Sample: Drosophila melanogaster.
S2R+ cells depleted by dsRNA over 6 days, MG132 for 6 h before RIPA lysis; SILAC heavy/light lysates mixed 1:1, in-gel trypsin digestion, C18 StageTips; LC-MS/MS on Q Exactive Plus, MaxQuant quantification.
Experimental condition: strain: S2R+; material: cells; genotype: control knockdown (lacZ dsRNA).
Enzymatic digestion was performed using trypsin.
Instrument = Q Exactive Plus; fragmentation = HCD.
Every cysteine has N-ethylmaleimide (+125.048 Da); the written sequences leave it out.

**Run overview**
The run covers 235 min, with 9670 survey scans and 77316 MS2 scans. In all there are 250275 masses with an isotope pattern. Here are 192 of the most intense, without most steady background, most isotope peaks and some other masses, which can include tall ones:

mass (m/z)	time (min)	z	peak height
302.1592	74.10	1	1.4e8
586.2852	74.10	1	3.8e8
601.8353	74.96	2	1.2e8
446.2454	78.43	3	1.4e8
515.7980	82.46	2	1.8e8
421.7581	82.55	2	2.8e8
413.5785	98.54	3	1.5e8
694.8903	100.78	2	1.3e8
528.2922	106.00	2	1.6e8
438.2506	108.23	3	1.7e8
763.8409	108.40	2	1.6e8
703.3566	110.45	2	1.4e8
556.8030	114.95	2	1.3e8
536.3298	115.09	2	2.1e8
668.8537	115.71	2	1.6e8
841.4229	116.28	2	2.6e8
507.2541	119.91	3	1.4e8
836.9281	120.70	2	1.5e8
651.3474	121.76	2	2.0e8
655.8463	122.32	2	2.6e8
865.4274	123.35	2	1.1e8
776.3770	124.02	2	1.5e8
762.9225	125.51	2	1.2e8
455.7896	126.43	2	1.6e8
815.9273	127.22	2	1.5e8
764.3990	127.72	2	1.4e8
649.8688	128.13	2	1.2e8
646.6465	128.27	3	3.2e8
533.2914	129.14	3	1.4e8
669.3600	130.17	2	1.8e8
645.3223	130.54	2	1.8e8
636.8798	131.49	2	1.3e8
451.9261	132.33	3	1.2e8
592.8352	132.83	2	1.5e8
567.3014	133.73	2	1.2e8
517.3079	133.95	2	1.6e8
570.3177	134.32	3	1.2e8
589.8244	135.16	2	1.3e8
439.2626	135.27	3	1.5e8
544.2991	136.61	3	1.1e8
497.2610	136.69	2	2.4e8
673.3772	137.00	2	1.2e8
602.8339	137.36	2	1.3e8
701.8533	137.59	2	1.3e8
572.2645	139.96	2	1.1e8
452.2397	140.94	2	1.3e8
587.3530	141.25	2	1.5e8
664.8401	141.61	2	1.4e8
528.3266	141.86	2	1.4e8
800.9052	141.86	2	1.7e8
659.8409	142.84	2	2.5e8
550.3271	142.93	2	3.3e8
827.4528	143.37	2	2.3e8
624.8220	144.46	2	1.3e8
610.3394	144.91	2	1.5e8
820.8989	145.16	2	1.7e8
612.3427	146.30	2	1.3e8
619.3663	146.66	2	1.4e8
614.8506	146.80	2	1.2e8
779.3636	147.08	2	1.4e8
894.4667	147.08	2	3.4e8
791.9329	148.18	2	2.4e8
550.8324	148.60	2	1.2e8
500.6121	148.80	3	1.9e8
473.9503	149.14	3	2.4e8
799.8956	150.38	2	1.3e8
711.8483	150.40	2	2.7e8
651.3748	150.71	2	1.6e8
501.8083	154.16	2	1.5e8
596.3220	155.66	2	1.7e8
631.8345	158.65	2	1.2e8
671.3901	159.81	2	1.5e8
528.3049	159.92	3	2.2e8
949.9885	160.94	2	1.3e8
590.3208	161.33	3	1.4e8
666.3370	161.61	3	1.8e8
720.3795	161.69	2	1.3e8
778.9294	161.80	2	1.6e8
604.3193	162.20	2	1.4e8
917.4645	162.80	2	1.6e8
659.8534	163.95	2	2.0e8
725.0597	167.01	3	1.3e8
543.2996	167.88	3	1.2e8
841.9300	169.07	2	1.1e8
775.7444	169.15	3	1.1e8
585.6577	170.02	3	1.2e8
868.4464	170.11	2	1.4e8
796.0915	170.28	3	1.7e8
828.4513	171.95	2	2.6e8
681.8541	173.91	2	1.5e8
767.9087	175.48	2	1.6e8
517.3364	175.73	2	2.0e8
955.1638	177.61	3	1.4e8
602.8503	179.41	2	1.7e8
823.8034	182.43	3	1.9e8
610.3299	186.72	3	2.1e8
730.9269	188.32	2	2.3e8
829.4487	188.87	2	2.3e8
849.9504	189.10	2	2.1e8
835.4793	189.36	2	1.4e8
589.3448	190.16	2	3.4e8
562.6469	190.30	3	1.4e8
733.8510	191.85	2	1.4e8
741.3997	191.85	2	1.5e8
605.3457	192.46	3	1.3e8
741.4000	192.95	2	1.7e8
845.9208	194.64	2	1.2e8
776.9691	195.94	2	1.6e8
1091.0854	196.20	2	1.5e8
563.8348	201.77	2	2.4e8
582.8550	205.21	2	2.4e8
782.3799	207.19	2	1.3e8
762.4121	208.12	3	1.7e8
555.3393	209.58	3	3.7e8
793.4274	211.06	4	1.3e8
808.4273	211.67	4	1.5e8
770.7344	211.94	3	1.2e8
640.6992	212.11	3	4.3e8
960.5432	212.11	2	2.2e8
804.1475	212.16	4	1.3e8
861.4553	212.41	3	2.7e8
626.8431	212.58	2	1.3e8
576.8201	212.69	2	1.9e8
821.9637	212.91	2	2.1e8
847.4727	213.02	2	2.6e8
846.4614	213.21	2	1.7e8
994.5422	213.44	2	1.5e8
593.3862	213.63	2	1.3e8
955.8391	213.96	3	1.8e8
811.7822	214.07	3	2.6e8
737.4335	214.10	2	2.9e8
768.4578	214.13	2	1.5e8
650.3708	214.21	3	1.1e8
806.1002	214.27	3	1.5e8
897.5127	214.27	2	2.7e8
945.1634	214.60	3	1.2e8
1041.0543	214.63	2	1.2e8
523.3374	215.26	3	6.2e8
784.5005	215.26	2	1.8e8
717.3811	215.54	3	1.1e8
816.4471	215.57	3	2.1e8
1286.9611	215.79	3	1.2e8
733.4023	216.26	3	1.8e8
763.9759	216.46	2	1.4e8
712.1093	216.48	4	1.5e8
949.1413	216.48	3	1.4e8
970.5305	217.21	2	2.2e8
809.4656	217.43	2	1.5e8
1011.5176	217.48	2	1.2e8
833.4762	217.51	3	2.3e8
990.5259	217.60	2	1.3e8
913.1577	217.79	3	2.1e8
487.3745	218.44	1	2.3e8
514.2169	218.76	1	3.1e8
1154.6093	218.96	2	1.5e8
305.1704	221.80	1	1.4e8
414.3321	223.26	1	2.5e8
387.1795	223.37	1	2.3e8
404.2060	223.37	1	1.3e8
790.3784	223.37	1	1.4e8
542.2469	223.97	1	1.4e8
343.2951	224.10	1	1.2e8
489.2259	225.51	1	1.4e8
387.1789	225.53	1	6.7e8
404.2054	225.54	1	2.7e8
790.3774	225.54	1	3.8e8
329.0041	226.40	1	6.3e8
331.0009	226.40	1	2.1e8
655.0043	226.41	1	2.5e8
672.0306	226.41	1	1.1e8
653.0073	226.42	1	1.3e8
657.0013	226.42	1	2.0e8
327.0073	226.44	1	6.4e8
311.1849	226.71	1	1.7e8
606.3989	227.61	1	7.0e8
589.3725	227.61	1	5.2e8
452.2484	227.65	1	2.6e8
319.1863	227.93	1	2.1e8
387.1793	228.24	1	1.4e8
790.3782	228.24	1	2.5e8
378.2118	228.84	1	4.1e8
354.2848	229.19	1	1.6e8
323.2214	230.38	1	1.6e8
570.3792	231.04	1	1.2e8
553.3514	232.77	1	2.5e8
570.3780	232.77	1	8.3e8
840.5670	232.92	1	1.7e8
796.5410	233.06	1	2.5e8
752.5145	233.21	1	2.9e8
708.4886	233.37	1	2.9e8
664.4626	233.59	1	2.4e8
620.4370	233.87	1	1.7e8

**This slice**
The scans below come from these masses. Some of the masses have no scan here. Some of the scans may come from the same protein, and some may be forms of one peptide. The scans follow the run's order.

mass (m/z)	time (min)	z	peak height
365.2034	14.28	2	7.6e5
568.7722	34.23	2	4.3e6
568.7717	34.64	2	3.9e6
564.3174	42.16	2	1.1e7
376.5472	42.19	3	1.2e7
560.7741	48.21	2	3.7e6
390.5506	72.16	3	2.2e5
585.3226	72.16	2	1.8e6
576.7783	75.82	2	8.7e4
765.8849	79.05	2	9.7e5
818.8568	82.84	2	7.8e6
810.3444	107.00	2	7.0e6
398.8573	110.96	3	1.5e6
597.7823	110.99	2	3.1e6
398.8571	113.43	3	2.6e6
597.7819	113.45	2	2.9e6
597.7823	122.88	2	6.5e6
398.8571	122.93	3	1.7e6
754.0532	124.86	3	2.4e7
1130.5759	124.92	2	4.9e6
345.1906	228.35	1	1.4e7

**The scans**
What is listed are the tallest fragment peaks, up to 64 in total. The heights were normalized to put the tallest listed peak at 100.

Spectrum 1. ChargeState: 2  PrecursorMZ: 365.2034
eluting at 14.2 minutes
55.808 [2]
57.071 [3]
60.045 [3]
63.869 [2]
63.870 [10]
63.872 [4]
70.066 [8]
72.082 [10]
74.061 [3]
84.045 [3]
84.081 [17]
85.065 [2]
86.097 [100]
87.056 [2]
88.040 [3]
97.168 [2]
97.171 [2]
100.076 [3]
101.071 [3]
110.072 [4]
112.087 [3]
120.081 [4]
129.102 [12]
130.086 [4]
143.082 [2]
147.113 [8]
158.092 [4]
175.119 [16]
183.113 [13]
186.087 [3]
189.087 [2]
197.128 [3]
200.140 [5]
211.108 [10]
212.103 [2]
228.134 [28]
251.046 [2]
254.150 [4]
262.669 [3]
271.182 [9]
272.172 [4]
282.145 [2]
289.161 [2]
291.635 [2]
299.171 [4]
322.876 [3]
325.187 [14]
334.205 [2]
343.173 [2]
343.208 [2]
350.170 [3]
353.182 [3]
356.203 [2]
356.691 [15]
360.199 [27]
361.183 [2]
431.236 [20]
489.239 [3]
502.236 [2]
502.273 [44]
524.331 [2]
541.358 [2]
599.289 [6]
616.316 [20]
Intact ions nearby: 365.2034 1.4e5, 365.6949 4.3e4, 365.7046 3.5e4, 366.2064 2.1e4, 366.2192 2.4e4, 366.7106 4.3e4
Candidates:
1. LNAAANR - 99%
Assigned peaks: {"y1": 175.119, "y2": 289.161, "y3": 360.199, "y4": 431.236, "y5": 502.273, "y6": 616.316, "b2": 228.134, "b3": 299.171, "y1-NH3": 158.092, "y3-NH3": 343.173, "y6-NH3": 599.289, "b2-NH3": 211.108, "b3-NH3": 282.145, "b4-NH3": 353.182, "a2": 200.140, "parent-NH3++": 356.691, "internal AA": 143.082, "internal NA": 186.087, "immonium L/I": 86.097, "immonium N": 87.056, "immonium R-NH3": 112.087}

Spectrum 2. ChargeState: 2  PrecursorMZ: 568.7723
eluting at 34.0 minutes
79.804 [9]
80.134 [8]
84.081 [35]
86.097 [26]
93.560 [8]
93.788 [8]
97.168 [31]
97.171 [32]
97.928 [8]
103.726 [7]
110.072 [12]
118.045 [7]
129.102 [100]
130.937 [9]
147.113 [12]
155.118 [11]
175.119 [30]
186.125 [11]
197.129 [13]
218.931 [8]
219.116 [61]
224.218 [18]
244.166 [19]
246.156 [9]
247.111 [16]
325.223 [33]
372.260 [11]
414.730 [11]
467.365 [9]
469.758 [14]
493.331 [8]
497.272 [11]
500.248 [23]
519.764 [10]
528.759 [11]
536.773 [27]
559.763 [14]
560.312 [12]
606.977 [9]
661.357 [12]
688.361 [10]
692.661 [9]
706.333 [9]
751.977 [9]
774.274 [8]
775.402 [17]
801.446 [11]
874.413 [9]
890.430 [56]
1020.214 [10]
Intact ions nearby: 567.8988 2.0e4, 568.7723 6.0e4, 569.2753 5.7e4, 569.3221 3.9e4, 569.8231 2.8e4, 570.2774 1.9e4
Candidates:
1. M(+15.99)VDNTSNIAR - 99%
Assigned peaks: {"y1": 175.119, "y2": 246.156, "y5": 560.312, "y6": 661.357, "y7": 775.402, "y8": 890.430, "b2": 247.111, "a2": 219.116, "parent-CH4SO++": 536.773, "parent-H2O++": 559.763, "immonium L/I": 86.097}

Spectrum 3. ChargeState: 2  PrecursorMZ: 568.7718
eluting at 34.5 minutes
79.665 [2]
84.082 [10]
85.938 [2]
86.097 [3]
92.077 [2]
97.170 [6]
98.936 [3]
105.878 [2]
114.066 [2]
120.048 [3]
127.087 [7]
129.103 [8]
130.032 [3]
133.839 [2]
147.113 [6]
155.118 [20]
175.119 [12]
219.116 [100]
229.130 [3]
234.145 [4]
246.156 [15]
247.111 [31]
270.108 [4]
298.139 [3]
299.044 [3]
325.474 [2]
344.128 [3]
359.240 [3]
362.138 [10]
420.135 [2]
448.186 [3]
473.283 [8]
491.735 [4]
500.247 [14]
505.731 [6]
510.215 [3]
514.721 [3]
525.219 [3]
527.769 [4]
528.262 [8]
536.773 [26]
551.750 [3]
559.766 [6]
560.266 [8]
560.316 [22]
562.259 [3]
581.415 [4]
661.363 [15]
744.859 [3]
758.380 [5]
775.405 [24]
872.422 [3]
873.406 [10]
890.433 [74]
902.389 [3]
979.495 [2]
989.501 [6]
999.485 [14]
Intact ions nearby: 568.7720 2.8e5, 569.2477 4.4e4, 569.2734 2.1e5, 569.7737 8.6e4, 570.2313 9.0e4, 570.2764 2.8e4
Same precursor as scan 2 and at about the same time. The peaks in common include that scan's b2, y1, y2, y5, y6, y7 and y8.
Candidates:
1. M(+15.99)VDNTSNIAR - 99%
Assigned peaks: {"y1": 175.119, "y2": 246.156, "y3": 359.240, "y4": 473.283, "y5": 560.316, "y6": 661.363, "y7": 775.405, "y8": 890.433, "y9": 989.501, "b2": 247.111, "b3": 362.138, "y2-NH3": 229.130, "y7-NH3": 758.380, "y8-H2O": 872.422, "y8-NH3": 873.406, "b3-CH4SO": 298.139, "b3-H2O": 344.128, "a1": 120.048, "a2": 219.116, "parent-CH4SO++": 536.773, "parent-H2O++": 559.766, "immonium L/I": 86.097, "parent-H2O++ 13C": 560.266}

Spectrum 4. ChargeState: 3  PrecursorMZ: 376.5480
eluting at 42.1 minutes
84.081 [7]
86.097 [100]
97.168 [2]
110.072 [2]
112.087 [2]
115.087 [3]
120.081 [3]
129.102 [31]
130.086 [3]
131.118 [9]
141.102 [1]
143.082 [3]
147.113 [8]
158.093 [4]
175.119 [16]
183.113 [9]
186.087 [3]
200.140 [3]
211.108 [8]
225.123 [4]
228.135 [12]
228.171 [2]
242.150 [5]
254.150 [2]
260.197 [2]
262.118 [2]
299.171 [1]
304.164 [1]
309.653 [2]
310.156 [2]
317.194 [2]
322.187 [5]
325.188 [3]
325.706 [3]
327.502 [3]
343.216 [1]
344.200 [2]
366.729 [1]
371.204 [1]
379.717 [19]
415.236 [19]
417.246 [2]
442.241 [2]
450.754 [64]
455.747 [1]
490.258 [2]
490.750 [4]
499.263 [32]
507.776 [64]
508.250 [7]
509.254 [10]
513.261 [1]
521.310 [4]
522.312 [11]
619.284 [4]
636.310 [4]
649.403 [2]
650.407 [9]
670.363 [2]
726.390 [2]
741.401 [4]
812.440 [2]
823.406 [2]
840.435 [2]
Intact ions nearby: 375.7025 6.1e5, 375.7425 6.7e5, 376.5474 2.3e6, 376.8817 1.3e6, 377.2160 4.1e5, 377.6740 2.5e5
Compared with scan 1, the neutral mass is about 398.23 Da heavier. Recurring here: scan 1's b2, b3 and y1.
Candidates:
1. LNAAANRLER - 99%
Assigned peaks: {"y1": 175.119, "y2": 304.164, "y3": 417.246, "y5++": 344.200, "y6++": 379.717, "y7++": 415.236, "y8++": 450.754, "y9++": 507.776, "b2": 228.135, "b3": 299.171, "y1-NH3": 158.093, "y5-NH3": 670.363, "y6-NH3": 741.401, "y6-NH3++": 371.204, "y7-NH3": 812.440, "y8-NH3++": 442.241, "y9-NH3++": 499.263, "b2-NH3": 211.108, "a2": 200.140, "internal AA-CO": 115.087, "internal AA": 143.082, "internal NA": 186.087, "immonium L/I": 86.097, "immonium R-NH3": 112.087}

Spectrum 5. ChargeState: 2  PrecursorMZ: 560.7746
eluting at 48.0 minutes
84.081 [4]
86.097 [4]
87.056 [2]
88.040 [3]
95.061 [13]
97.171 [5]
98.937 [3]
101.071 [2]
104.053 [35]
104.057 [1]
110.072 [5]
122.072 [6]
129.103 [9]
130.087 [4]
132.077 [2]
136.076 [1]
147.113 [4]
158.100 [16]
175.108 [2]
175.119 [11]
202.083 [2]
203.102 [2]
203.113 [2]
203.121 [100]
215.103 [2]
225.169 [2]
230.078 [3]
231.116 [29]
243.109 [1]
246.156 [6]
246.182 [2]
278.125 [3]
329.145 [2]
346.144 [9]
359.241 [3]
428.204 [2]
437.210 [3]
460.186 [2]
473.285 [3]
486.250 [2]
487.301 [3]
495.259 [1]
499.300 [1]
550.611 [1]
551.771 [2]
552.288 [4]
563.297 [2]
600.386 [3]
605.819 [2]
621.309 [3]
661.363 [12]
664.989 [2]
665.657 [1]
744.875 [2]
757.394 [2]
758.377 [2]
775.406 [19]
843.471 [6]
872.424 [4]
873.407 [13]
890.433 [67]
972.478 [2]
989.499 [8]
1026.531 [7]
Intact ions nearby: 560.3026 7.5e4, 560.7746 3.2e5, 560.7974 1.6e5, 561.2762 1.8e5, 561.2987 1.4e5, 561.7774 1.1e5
Relative to scan 3, this peptide measures about 15.99 Da lighter. The peaks in common include that scan's y1, y2, y3, y4, y6, y7, y8 and y9. Shifted by that mass: scan 3's b2 to 231.116, b3 to 346.144.
Candidates:
1. MVDNTSNIAR - 99%
Assigned peaks: {"y1": 175.119, "y2": 246.156, "y3": 359.241, "y4": 473.285, "y6": 661.363, "y7": 775.406, "y8": 890.433, "y9": 989.499, "y9++": 495.259, "b2": 231.116, "b3": 346.144, "b4": 460.186, "y7-H2O": 757.394, "y7-NH3": 758.377, "y8-H2O": 872.424, "y8-NH3": 873.407, "y8-NH3++": 437.210, "y9-NH3": 972.478, "y9-H2O++": 486.250, "a2": 203.121, "parent-H2O++": 551.771, "internal SN": 202.083, "internal VD": 215.103, "internal DN": 230.078, "internal VDN": 329.145, "immonium L/I": 86.097, "immonium N": 87.056, "immonium D": 88.040, "immonium M": 104.053}

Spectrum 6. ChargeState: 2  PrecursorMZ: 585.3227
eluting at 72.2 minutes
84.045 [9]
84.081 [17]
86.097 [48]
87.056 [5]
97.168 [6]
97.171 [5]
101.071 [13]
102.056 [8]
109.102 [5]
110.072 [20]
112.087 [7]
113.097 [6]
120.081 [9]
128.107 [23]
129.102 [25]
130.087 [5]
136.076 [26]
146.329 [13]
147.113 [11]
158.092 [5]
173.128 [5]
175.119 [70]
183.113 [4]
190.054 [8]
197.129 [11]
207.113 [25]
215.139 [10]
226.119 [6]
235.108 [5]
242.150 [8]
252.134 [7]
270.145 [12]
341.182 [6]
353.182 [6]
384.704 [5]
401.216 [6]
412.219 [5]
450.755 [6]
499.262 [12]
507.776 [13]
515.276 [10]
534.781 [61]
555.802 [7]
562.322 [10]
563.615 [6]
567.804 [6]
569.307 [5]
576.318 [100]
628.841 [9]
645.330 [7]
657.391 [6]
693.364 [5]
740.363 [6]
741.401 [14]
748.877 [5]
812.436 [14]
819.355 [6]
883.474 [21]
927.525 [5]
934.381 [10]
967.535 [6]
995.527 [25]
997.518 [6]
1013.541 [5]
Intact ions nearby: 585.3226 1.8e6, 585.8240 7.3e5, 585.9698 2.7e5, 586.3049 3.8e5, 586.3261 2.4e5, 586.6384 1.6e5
Against scan 4, this peptide measures about 42.01 Da heavier. The peaks in common include scan 4's y1, y8++ and y9++. Moved by the same mass: scan 4's b2 to 270.145, b3 to 341.182.
Candidates:
1. (+42.01)-LNAAANRLER - 85%
Assigned peaks: {"y1": 175.119, "y8++": 450.755, "y9++": 507.776, "b2": 270.145, "b3": 341.182, "b4": 412.219, "b9": 995.527, "y1-NH3": 158.092, "y6-NH3": 741.401, "y7-NH3": 812.436, "y8-NH3": 883.474, "y9-NH3": 997.518, "y9-NH3++": 499.262, "b2-H2O": 252.134, "a1": 128.107, "a2": 242.150, "a9": 967.535, "parent-H2O++": 576.318, "immonium E-H2O": 84.045, "immonium L/I": 86.097, "immonium N": 87.056, "immonium E": 102.056, "immonium R-NH3": 112.087}

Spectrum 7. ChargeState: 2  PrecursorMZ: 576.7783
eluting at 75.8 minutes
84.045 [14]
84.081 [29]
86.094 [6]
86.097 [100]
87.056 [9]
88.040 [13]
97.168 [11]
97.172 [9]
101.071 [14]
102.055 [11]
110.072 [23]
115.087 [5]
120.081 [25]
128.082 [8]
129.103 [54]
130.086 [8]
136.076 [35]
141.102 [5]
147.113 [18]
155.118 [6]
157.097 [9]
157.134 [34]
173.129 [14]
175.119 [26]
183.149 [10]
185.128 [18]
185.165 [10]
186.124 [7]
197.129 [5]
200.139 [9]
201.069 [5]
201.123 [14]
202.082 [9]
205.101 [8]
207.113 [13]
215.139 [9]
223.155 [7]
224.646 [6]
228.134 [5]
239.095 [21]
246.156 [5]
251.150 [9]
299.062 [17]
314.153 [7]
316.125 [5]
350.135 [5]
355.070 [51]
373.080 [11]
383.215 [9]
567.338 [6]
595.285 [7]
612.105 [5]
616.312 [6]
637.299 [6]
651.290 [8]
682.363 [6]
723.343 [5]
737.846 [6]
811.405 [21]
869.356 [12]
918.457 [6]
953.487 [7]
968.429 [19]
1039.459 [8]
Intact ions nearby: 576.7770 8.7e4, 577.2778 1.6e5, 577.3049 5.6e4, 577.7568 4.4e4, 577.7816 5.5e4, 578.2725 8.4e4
Candidates:
1. LCEDAIHAR - 99%
Assigned peaks: {"y1": 175.119, "y2": 246.156, "y3": 383.215, "y5": 567.338, "y6": 682.363, "y7": 811.405, "y8": 1039.459, "a2": 314.153, "immonium E-H2O": 84.045, "immonium L/I": 86.097, "immonium D": 88.040, "immonium E": 102.055, "immonium H": 110.072}

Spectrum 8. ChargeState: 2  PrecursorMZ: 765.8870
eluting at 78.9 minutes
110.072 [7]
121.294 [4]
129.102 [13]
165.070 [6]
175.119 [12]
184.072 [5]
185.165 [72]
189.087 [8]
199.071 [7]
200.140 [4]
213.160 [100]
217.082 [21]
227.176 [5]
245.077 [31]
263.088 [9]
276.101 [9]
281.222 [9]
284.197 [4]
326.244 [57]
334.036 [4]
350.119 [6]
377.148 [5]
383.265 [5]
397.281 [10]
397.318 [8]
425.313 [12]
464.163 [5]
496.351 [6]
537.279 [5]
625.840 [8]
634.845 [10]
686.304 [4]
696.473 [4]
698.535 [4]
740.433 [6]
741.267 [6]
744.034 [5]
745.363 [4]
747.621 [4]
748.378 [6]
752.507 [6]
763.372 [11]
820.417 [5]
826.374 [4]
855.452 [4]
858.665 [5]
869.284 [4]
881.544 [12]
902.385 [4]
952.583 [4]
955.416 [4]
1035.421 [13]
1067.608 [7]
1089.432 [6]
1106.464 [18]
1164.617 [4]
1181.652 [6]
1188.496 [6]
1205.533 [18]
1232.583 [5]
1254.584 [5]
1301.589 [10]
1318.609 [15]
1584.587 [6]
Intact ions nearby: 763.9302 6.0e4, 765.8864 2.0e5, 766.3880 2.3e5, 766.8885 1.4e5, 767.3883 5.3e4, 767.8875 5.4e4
Candidates:
1. VLLVAKQEADNSED - 99%
Assigned peaks: {"y2": 263.088, "y3": 350.119, "y4": 464.163, "y9": 1035.421, "y10": 1106.464, "y11": 1205.533, "y12": 1318.609, "b2": 213.160, "b3": 326.244, "b4": 425.313, "b5": 496.351, "b7": 752.507, "b8": 881.544, "b9": 952.583, "b10": 1067.608, "b11": 1181.652, "b12++": 634.845, "y2-H2O": 245.077, "y10-NH3": 1089.432, "y11-NH3": 1188.496, "y12-NH3": 1301.589, "b11-NH3": 1164.617, "b12-H2O++": 625.840, "a2": 185.165, "a4": 397.318, "internal SE-CO": 189.087, "internal SE-H2O": 199.071, "internal AK": 200.140, "internal SE": 217.082, "internal LL": 227.176, "internal LVA": 284.197, "internal LLVA": 397.281}

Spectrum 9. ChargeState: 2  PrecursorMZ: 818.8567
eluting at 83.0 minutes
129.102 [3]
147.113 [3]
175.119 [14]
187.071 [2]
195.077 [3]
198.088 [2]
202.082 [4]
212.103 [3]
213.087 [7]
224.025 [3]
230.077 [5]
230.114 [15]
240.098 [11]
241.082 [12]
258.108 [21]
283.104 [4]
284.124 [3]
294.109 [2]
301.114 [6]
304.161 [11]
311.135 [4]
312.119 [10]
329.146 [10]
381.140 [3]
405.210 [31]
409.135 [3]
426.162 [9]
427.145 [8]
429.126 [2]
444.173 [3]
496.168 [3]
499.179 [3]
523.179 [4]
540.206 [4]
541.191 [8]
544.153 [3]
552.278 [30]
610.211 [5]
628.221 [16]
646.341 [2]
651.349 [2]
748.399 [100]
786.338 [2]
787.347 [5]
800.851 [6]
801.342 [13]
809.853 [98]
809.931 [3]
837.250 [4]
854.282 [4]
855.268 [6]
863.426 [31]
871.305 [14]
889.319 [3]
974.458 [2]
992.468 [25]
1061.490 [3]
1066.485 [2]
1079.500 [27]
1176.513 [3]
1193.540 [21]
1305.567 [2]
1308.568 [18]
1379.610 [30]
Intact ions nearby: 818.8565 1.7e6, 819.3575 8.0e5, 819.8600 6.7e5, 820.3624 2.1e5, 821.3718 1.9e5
Candidates:
1. QEADNSEDPVFTER - 99%
Assigned peaks: {"y1": 175.119, "y2": 304.161, "y3": 405.210, "y4": 552.278, "y5": 651.349, "y6": 748.399, "y7": 863.426, "y8": 992.468, "y9": 1079.500, "y10": 1193.540, "y11": 1308.568, "y12": 1379.610, "b2": 258.108, "b3": 329.146, "b4": 444.173, "b8": 889.319, "y8-H2O": 974.458, "y9-H2O": 1061.490, "y10-NH3": 1176.513, "b2-H2O": 240.098, "b2-NH3": 241.082, "b3-H2O": 311.135, "b3-NH3": 312.119, "b4-H2O": 426.162, "b4-NH3": 427.145, "b5-H2O": 540.206, "b5-NH3": 541.191, "b6-NH3": 628.221, "b8-H2O": 871.305, "a2": 230.114, "parent-H2O++": 809.853, "internal AD": 187.071, "internal NS": 202.082, "internal DP": 213.087, "internal DN": 230.077, "internal ADN": 301.114}

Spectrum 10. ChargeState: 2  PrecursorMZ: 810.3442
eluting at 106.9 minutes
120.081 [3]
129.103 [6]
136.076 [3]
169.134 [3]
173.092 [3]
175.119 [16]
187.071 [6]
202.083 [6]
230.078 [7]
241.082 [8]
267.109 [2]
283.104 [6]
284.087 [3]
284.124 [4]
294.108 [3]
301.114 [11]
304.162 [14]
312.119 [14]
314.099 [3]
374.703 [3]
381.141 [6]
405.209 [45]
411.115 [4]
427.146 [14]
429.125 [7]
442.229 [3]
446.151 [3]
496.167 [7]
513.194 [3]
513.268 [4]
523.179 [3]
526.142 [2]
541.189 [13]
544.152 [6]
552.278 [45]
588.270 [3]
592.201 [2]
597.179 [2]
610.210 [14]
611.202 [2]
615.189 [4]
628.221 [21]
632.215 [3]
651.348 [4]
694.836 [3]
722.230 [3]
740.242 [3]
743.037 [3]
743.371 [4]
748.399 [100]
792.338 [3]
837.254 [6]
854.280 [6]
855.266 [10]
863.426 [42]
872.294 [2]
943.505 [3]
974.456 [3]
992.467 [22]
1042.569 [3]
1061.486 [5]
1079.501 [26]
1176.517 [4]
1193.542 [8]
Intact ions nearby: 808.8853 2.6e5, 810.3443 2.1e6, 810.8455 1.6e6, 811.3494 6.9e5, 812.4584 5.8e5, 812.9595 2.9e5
Relative to scan 9, this peptide measures about 17.03 Da lighter. Shared peaks include that scan's y3, y4, y5, y6, y7, y8, y9 and y10. Moved by the same mass: scan 9's b2 to 241.082, b3 to 312.119, b4 to 427.146, b8 to 872.294.
Candidates:
1. (-17.03)-QEADNSEDPVFTER - 99%
Assigned peaks: {"y1": 175.119, "y2": 304.162, "y3": 405.209, "y4": 552.278, "y5": 651.348, "y6": 748.399, "y7": 863.426, "y8": 992.467, "y9": 1079.501, "y10": 1193.542, "b2": 241.082, "b3": 312.119, "b4": 427.146, "b5": 541.189, "b6": 628.221, "b8": 872.294, "y8-H2O": 974.456, "y9-H2O": 1061.486, "y10-NH3": 1176.517, "y10-H2O++": 588.270, "b3-H2O": 294.108, "b5-H2O": 523.179, "b6-H2O": 610.210, "b7-NH3": 740.242, "b8-H2O": 854.280, "b8-NH3": 855.266, "a3": 284.124, "a5": 513.194, "internal AD": 187.071, "internal NS": 202.083, "internal DN": 230.078, "internal ADN": 301.114, "internal DNSE": 446.151, "immonium F": 120.081}

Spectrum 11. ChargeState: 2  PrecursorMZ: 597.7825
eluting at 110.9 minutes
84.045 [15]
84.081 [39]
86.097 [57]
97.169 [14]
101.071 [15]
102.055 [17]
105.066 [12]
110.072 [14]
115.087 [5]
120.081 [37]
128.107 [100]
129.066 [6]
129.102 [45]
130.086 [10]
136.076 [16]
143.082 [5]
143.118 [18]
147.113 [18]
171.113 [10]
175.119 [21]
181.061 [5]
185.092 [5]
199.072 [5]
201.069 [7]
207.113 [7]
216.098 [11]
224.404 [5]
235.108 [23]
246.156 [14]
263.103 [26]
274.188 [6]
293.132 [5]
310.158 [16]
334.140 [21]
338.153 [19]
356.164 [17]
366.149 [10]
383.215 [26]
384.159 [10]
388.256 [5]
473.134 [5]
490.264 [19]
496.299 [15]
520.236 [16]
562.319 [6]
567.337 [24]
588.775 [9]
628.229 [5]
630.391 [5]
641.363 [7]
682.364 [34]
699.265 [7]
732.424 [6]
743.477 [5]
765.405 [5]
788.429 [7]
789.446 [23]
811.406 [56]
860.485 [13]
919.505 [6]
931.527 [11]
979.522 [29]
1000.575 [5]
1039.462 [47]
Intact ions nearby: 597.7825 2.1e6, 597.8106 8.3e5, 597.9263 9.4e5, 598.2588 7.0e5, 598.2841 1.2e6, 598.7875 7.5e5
Compared with scan 7, this peptide measures about 42.01 Da heavier. The peaks in common include that scan's y1, y2, y3, y5, y6, y7 and y8.
Candidates:
1. (+42.01)-LCEDAIHAR - 90%
Assigned peaks: {"y1": 175.119, "y2": 246.156, "y3": 383.215, "y4": 496.299, "y5": 567.337, "y6": 682.364, "y7": 811.406, "y8": 1039.462, "y8++": 520.236, "b2": 384.159, "b4": 628.229, "b5": 699.265, "b2-H2O": 366.149, "a1": 128.107, "a2": 356.164, "parent-H2O++": 588.775, "internal CED": 473.134, "immonium E-H2O": 84.045, "immonium L/I": 86.097, "immonium E": 102.055, "immonium H": 110.072}

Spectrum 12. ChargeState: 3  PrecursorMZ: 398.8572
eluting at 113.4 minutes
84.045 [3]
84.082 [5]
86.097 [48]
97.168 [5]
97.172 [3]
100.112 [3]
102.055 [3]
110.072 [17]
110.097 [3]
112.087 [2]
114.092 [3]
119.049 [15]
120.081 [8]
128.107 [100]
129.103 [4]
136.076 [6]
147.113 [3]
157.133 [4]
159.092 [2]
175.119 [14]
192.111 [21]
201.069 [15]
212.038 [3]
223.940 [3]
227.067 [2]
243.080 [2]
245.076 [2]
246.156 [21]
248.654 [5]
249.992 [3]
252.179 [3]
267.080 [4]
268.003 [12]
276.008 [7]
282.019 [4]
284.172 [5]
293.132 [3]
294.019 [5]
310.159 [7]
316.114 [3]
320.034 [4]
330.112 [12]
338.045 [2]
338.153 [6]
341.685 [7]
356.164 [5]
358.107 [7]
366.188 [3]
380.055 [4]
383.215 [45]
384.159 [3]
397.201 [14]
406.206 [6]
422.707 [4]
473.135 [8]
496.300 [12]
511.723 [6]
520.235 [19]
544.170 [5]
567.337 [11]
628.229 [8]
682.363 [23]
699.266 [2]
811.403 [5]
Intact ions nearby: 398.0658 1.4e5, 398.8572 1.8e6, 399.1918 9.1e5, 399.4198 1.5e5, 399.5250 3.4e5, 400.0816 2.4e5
Same neutral mass as scan 11, in a different charge state, but 2 min later. Shared peaks include that scan's y1, y2, y3, y4, y5, y6, y7 and y8++.
Candidates:
1. (+42.01)-LCEDAIHAR - 90%
Assigned peaks: {"y1": 175.119, "y2": 246.156, "y3": 383.215, "y3++": 192.111, "y4": 496.300, "y4++": 248.654, "y5": 567.337, "y5++": 284.172, "y6": 682.363, "y6++": 341.685, "y7": 811.403, "y7++": 406.206, "y8++": 520.235, "b2": 384.159, "b4": 628.229, "b5": 699.266, "y3-NH3": 366.188, "y7-H2O++": 397.201, "y8-NH3++": 511.723, "a1": 128.107, "a2": 356.164, "internal ED-H2O": 227.067, "internal ED": 245.076, "internal EDA": 316.114, "internal CE-CO": 330.112, "internal CE": 358.107, "internal CED": 473.135, "internal CEDA": 544.170, "immonium E-H2O": 84.045, "immonium L/I": 86.097, "immonium E": 102.055, "immonium H": 110.072, "immonium R-NH3": 112.087}

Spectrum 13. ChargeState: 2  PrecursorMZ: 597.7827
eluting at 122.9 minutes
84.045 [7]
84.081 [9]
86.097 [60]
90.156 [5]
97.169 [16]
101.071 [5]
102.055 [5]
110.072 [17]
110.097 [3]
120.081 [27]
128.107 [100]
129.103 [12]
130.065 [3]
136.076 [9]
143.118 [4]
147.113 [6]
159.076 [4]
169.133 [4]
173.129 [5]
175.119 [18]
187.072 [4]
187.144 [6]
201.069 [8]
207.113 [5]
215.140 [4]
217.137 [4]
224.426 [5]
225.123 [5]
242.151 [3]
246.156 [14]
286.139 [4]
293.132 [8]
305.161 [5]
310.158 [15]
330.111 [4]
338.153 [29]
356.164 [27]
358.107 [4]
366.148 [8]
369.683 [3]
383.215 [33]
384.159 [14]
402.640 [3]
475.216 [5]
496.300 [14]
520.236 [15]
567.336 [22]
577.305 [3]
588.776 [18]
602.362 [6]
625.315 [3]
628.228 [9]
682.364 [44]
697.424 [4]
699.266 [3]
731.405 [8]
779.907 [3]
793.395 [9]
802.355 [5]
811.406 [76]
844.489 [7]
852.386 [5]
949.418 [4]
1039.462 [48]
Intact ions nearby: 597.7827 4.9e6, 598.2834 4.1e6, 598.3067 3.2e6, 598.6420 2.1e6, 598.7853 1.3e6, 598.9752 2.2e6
The same precursor as scan 11, but 12 min later. Recurring here: that scan's y2, y3, y4, y5, y6, y7, y8 and y8++.
Candidates:
1. (+42.01)-LCEDAIHAR - 85%
Assigned peaks: {"y1": 175.119, "y2": 246.156, "y3": 383.215, "y4": 496.300, "y5": 567.336, "y6": 682.364, "y7": 811.406, "y8": 1039.462, "y8++": 520.236, "b2": 384.159, "b4": 628.228, "b5": 699.266, "b7": 949.418, "y7-H2O": 793.395, "b2-H2O": 366.148, "a1": 128.107, "a2": 356.164, "parent-H2O++": 588.776, "internal DA-CO": 159.076, "internal DA": 187.072, "internal CE-CO": 330.111, "internal CE": 358.107, "immonium E-H2O": 84.045, "immonium L/I": 86.097, "immonium E": 102.055, "immonium H": 110.072}

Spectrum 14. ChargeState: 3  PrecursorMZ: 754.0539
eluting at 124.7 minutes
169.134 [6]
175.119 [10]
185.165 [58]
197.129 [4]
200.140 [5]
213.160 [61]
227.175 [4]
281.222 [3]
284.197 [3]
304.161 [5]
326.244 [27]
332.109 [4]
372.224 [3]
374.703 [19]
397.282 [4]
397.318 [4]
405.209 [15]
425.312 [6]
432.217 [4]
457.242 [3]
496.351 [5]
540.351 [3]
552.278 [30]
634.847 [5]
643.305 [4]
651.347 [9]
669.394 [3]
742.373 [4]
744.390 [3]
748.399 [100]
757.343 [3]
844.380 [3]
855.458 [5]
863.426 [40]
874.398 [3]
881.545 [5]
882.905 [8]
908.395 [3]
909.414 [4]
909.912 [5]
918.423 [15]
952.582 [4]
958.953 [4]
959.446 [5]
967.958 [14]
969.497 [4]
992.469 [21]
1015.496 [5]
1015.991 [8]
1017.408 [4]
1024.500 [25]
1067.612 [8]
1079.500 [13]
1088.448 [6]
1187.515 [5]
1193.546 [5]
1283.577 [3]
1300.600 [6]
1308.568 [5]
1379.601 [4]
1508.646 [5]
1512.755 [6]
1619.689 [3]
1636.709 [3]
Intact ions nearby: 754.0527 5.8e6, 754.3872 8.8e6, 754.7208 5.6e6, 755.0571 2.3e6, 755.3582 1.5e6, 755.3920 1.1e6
Relative to scan 9, this peptide measures about 623.44 Da heavier. The peaks in common include that scan's y5, y6, y7, y8, y9, y10, y11 and y12. Moved by the same mass: scan 9's b2 to 881.545 (b8 here), b3 to 952.582 (b9 here), b4 to 1067.612 (b10 here), b8 to 1512.755 (b14 here).
Candidates:
1. VLLVAKQEADNSEDPVFTER - 99%
Assigned peaks: {"y1": 175.119, "y2": 304.161, "y3": 405.209, "y4": 552.278, "y5": 651.347, "y6": 748.399, "y6++": 374.703, "y7": 863.426, "y7++": 432.217, "y8": 992.469, "y9": 1079.500, "y10": 1193.546, "y11": 1308.568, "y12": 1379.601, "y13": 1508.646, "y14": 1636.709, "y15++": 882.905, "y16++": 918.423, "y17++": 967.958, "y18++": 1024.500, "b2": 213.160, "b3": 326.244, "b4": 425.312, "b5": 496.351, "b8": 881.545, "b9": 952.582, "b10": 1067.612, "b12++": 634.847, "b14": 1512.755, "y14-NH3": 1619.689, "y15-NH3++": 874.398, "y16-H2O++": 909.414, "y16-NH3++": 909.912, "y17-H2O++": 958.953, "y17-NH3++": 959.446, "y18-H2O++": 1015.496, "y18-NH3++": 1015.991, "a2": 185.165, "a4": 397.318, "internal PV-CO": 169.134, "internal PV": 197.129, "internal AK": 200.140, "internal LL": 227.175, "internal LVA": 284.197, "internal SED": 332.109, "internal LLVA": 397.282, "internal AKQE": 457.242}

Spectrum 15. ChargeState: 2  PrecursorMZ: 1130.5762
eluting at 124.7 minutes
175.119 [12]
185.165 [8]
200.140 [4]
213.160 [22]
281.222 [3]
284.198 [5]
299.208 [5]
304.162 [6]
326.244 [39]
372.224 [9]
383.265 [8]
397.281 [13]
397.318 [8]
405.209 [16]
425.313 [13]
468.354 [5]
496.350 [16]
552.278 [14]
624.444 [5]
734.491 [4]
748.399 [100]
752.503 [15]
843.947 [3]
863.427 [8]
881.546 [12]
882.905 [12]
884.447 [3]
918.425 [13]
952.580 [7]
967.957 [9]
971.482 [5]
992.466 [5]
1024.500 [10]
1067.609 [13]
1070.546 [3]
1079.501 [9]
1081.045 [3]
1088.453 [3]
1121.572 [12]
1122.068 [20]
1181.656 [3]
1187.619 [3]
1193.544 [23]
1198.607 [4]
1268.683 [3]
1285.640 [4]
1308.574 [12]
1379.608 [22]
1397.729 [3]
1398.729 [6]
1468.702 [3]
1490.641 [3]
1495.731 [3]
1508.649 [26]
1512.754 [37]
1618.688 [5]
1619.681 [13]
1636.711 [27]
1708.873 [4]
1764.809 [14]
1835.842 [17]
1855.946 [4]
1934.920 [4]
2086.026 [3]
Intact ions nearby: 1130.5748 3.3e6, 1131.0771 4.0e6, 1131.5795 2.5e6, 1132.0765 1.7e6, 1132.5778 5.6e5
The same neutral mass as scan 14, at another charge and at about the same time. Recurring here: scan 14's y11, y12, y13, y14, y15++, y16++, y17++ and y18++.
Candidates:
1. VLLVAKQEADNSEDPVFTER - 99%
Assigned peaks: {"y1": 175.119, "y2": 304.162, "y3": 405.209, "y4": 552.278, "y6": 748.399, "y7": 863.427, "y8": 992.466, "y9": 1079.501, "y10": 1193.544, "y11": 1308.574, "y12": 1379.608, "y13": 1508.649, "y14": 1636.711, "y15": 1764.809, "y15++": 882.905, "y16": 1835.842, "y16++": 918.425, "y17": 1934.920, "y17++": 967.957, "y18++": 1024.500, "y19++": 1081.045, "b2": 213.160, "b3": 326.244, "b4": 425.313, "b5": 496.350, "b6": 624.444, "b7": 752.503, "b8": 881.546, "b9": 952.580, "b10": 1067.609, "b11": 1181.656, "b12": 1268.683, "b13": 1397.729, "b14": 1512.754, "b16": 1708.873, "b17": 1855.946, "b19": 2086.026, "y13-H2O": 1490.641, "y14-H2O": 1618.688, "y14-NH3": 1619.681, "b7-H2O": 734.491, "b14-NH3": 1495.731, "a2": 185.165, "a4": 397.318, "a5": 468.354, "parent-H2O++": 1121.572, "parent-NH3++": 1122.068, "internal AK": 200.140, "internal LVA": 284.198, "internal VAK": 299.208, "internal LLVA": 397.281}

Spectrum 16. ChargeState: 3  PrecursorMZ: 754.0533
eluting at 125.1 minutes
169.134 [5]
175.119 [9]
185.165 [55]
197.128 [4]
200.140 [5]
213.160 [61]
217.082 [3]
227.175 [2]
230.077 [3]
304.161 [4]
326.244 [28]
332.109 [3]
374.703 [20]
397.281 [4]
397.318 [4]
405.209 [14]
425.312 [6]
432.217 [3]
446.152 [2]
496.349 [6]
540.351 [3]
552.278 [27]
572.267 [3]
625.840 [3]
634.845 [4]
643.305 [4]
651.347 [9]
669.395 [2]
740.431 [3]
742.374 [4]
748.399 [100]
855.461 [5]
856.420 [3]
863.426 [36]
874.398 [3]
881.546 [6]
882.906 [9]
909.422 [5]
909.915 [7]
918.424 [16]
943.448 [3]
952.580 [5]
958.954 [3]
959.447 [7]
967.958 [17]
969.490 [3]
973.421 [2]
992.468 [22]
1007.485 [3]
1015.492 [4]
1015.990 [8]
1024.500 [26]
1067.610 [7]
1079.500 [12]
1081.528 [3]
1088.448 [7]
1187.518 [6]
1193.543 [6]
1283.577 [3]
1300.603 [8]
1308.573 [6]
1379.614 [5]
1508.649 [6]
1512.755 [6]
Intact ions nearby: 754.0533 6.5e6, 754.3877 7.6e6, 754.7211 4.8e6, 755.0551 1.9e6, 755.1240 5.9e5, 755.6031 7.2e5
Same neutral mass as scan 15, in a different charge state and at about the same time. The peaks in common include scan 15's y10, y11, y12, y13, y15++, y16++, y17++ and y18++.
Candidates:
1. VLLVAKQEADNSEDPVFTER - 99%
Assigned peaks: {"y1": 175.119, "y2": 304.161, "y3": 405.209, "y4": 552.278, "y5": 651.347, "y6": 748.399, "y6++": 374.703, "y7": 863.426, "y7++": 432.217, "y8": 992.468, "y9": 1079.500, "y10": 1193.543, "y11": 1308.573, "y12": 1379.614, "y13": 1508.649, "y15++": 882.906, "y16++": 918.424, "y17++": 967.958, "y18++": 1024.500, "b2": 213.160, "b3": 326.244, "b4": 425.312, "b5": 496.349, "b8": 881.546, "b9": 952.580, "b10": 1067.610, "b12++": 634.845, "b14": 1512.755, "y15-NH3++": 874.398, "y16-H2O++": 909.422, "y16-NH3++": 909.915, "y17-H2O++": 958.954, "y17-NH3++": 959.447, "y18-H2O++": 1015.492, "y18-NH3++": 1015.990, "b12-H2O++": 625.840, "a2": 185.165, "a4": 397.318, "internal PV-CO": 169.134, "internal PV": 197.128, "internal AK": 200.140, "internal SE": 217.082, "internal LL": 227.175, "internal DN": 230.077, "internal SED": 332.109, "internal LLVA": 397.281, "internal DNSE": 446.152}

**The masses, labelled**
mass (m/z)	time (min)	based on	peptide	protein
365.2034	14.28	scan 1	LNAAANR	Vinc
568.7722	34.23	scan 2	M(+15.99)VDNTSNIAR	Vinc
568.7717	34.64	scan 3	M(+15.99)VDNTSNIAR	Vinc
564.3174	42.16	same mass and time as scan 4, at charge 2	LNAAANRLER	Vinc
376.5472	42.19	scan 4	LNAAANRLER	Vinc
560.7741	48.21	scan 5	MVDNTSNIAR	Vinc
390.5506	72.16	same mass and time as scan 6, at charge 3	(+42.01)-LNAAANRLER	Vinc
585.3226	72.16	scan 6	(+42.01)-LNAAANRLER	Vinc
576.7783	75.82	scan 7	LCEDAIHAR	Vinc
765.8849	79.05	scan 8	VLLVAKQEADNSED	Vinc
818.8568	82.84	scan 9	QEADNSEDPVFTER	Vinc
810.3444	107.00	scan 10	(-17.03)-QEADNSEDPVFTER	Vinc
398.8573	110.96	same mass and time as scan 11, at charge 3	(+42.01)-LCEDAIHAR	Vinc
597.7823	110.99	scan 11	(+42.01)-LCEDAIHAR	Vinc
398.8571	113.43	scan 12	(+42.01)-LCEDAIHAR	Vinc
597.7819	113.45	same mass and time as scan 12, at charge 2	(+42.01)-LCEDAIHAR	Vinc
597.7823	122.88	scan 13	(+42.01)-LCEDAIHAR	Vinc
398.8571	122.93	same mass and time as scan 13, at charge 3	(+42.01)-LCEDAIHAR	Vinc
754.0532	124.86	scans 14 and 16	VLLVAKQEADNSEDPVFTER	Vinc
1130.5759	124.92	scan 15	VLLVAKQEADNSEDPVFTER	Vinc
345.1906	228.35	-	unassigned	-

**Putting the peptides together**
- Scans 1, 2, 3, 4, 5, 6, 7, 8, 9, 10, 11, 12, 13, 14, 15 and 16: 7 peptides of Vinculin (Vinc, O46037). These scans cover residues 622-630, 635-644 and 649-678 of its 961 residues.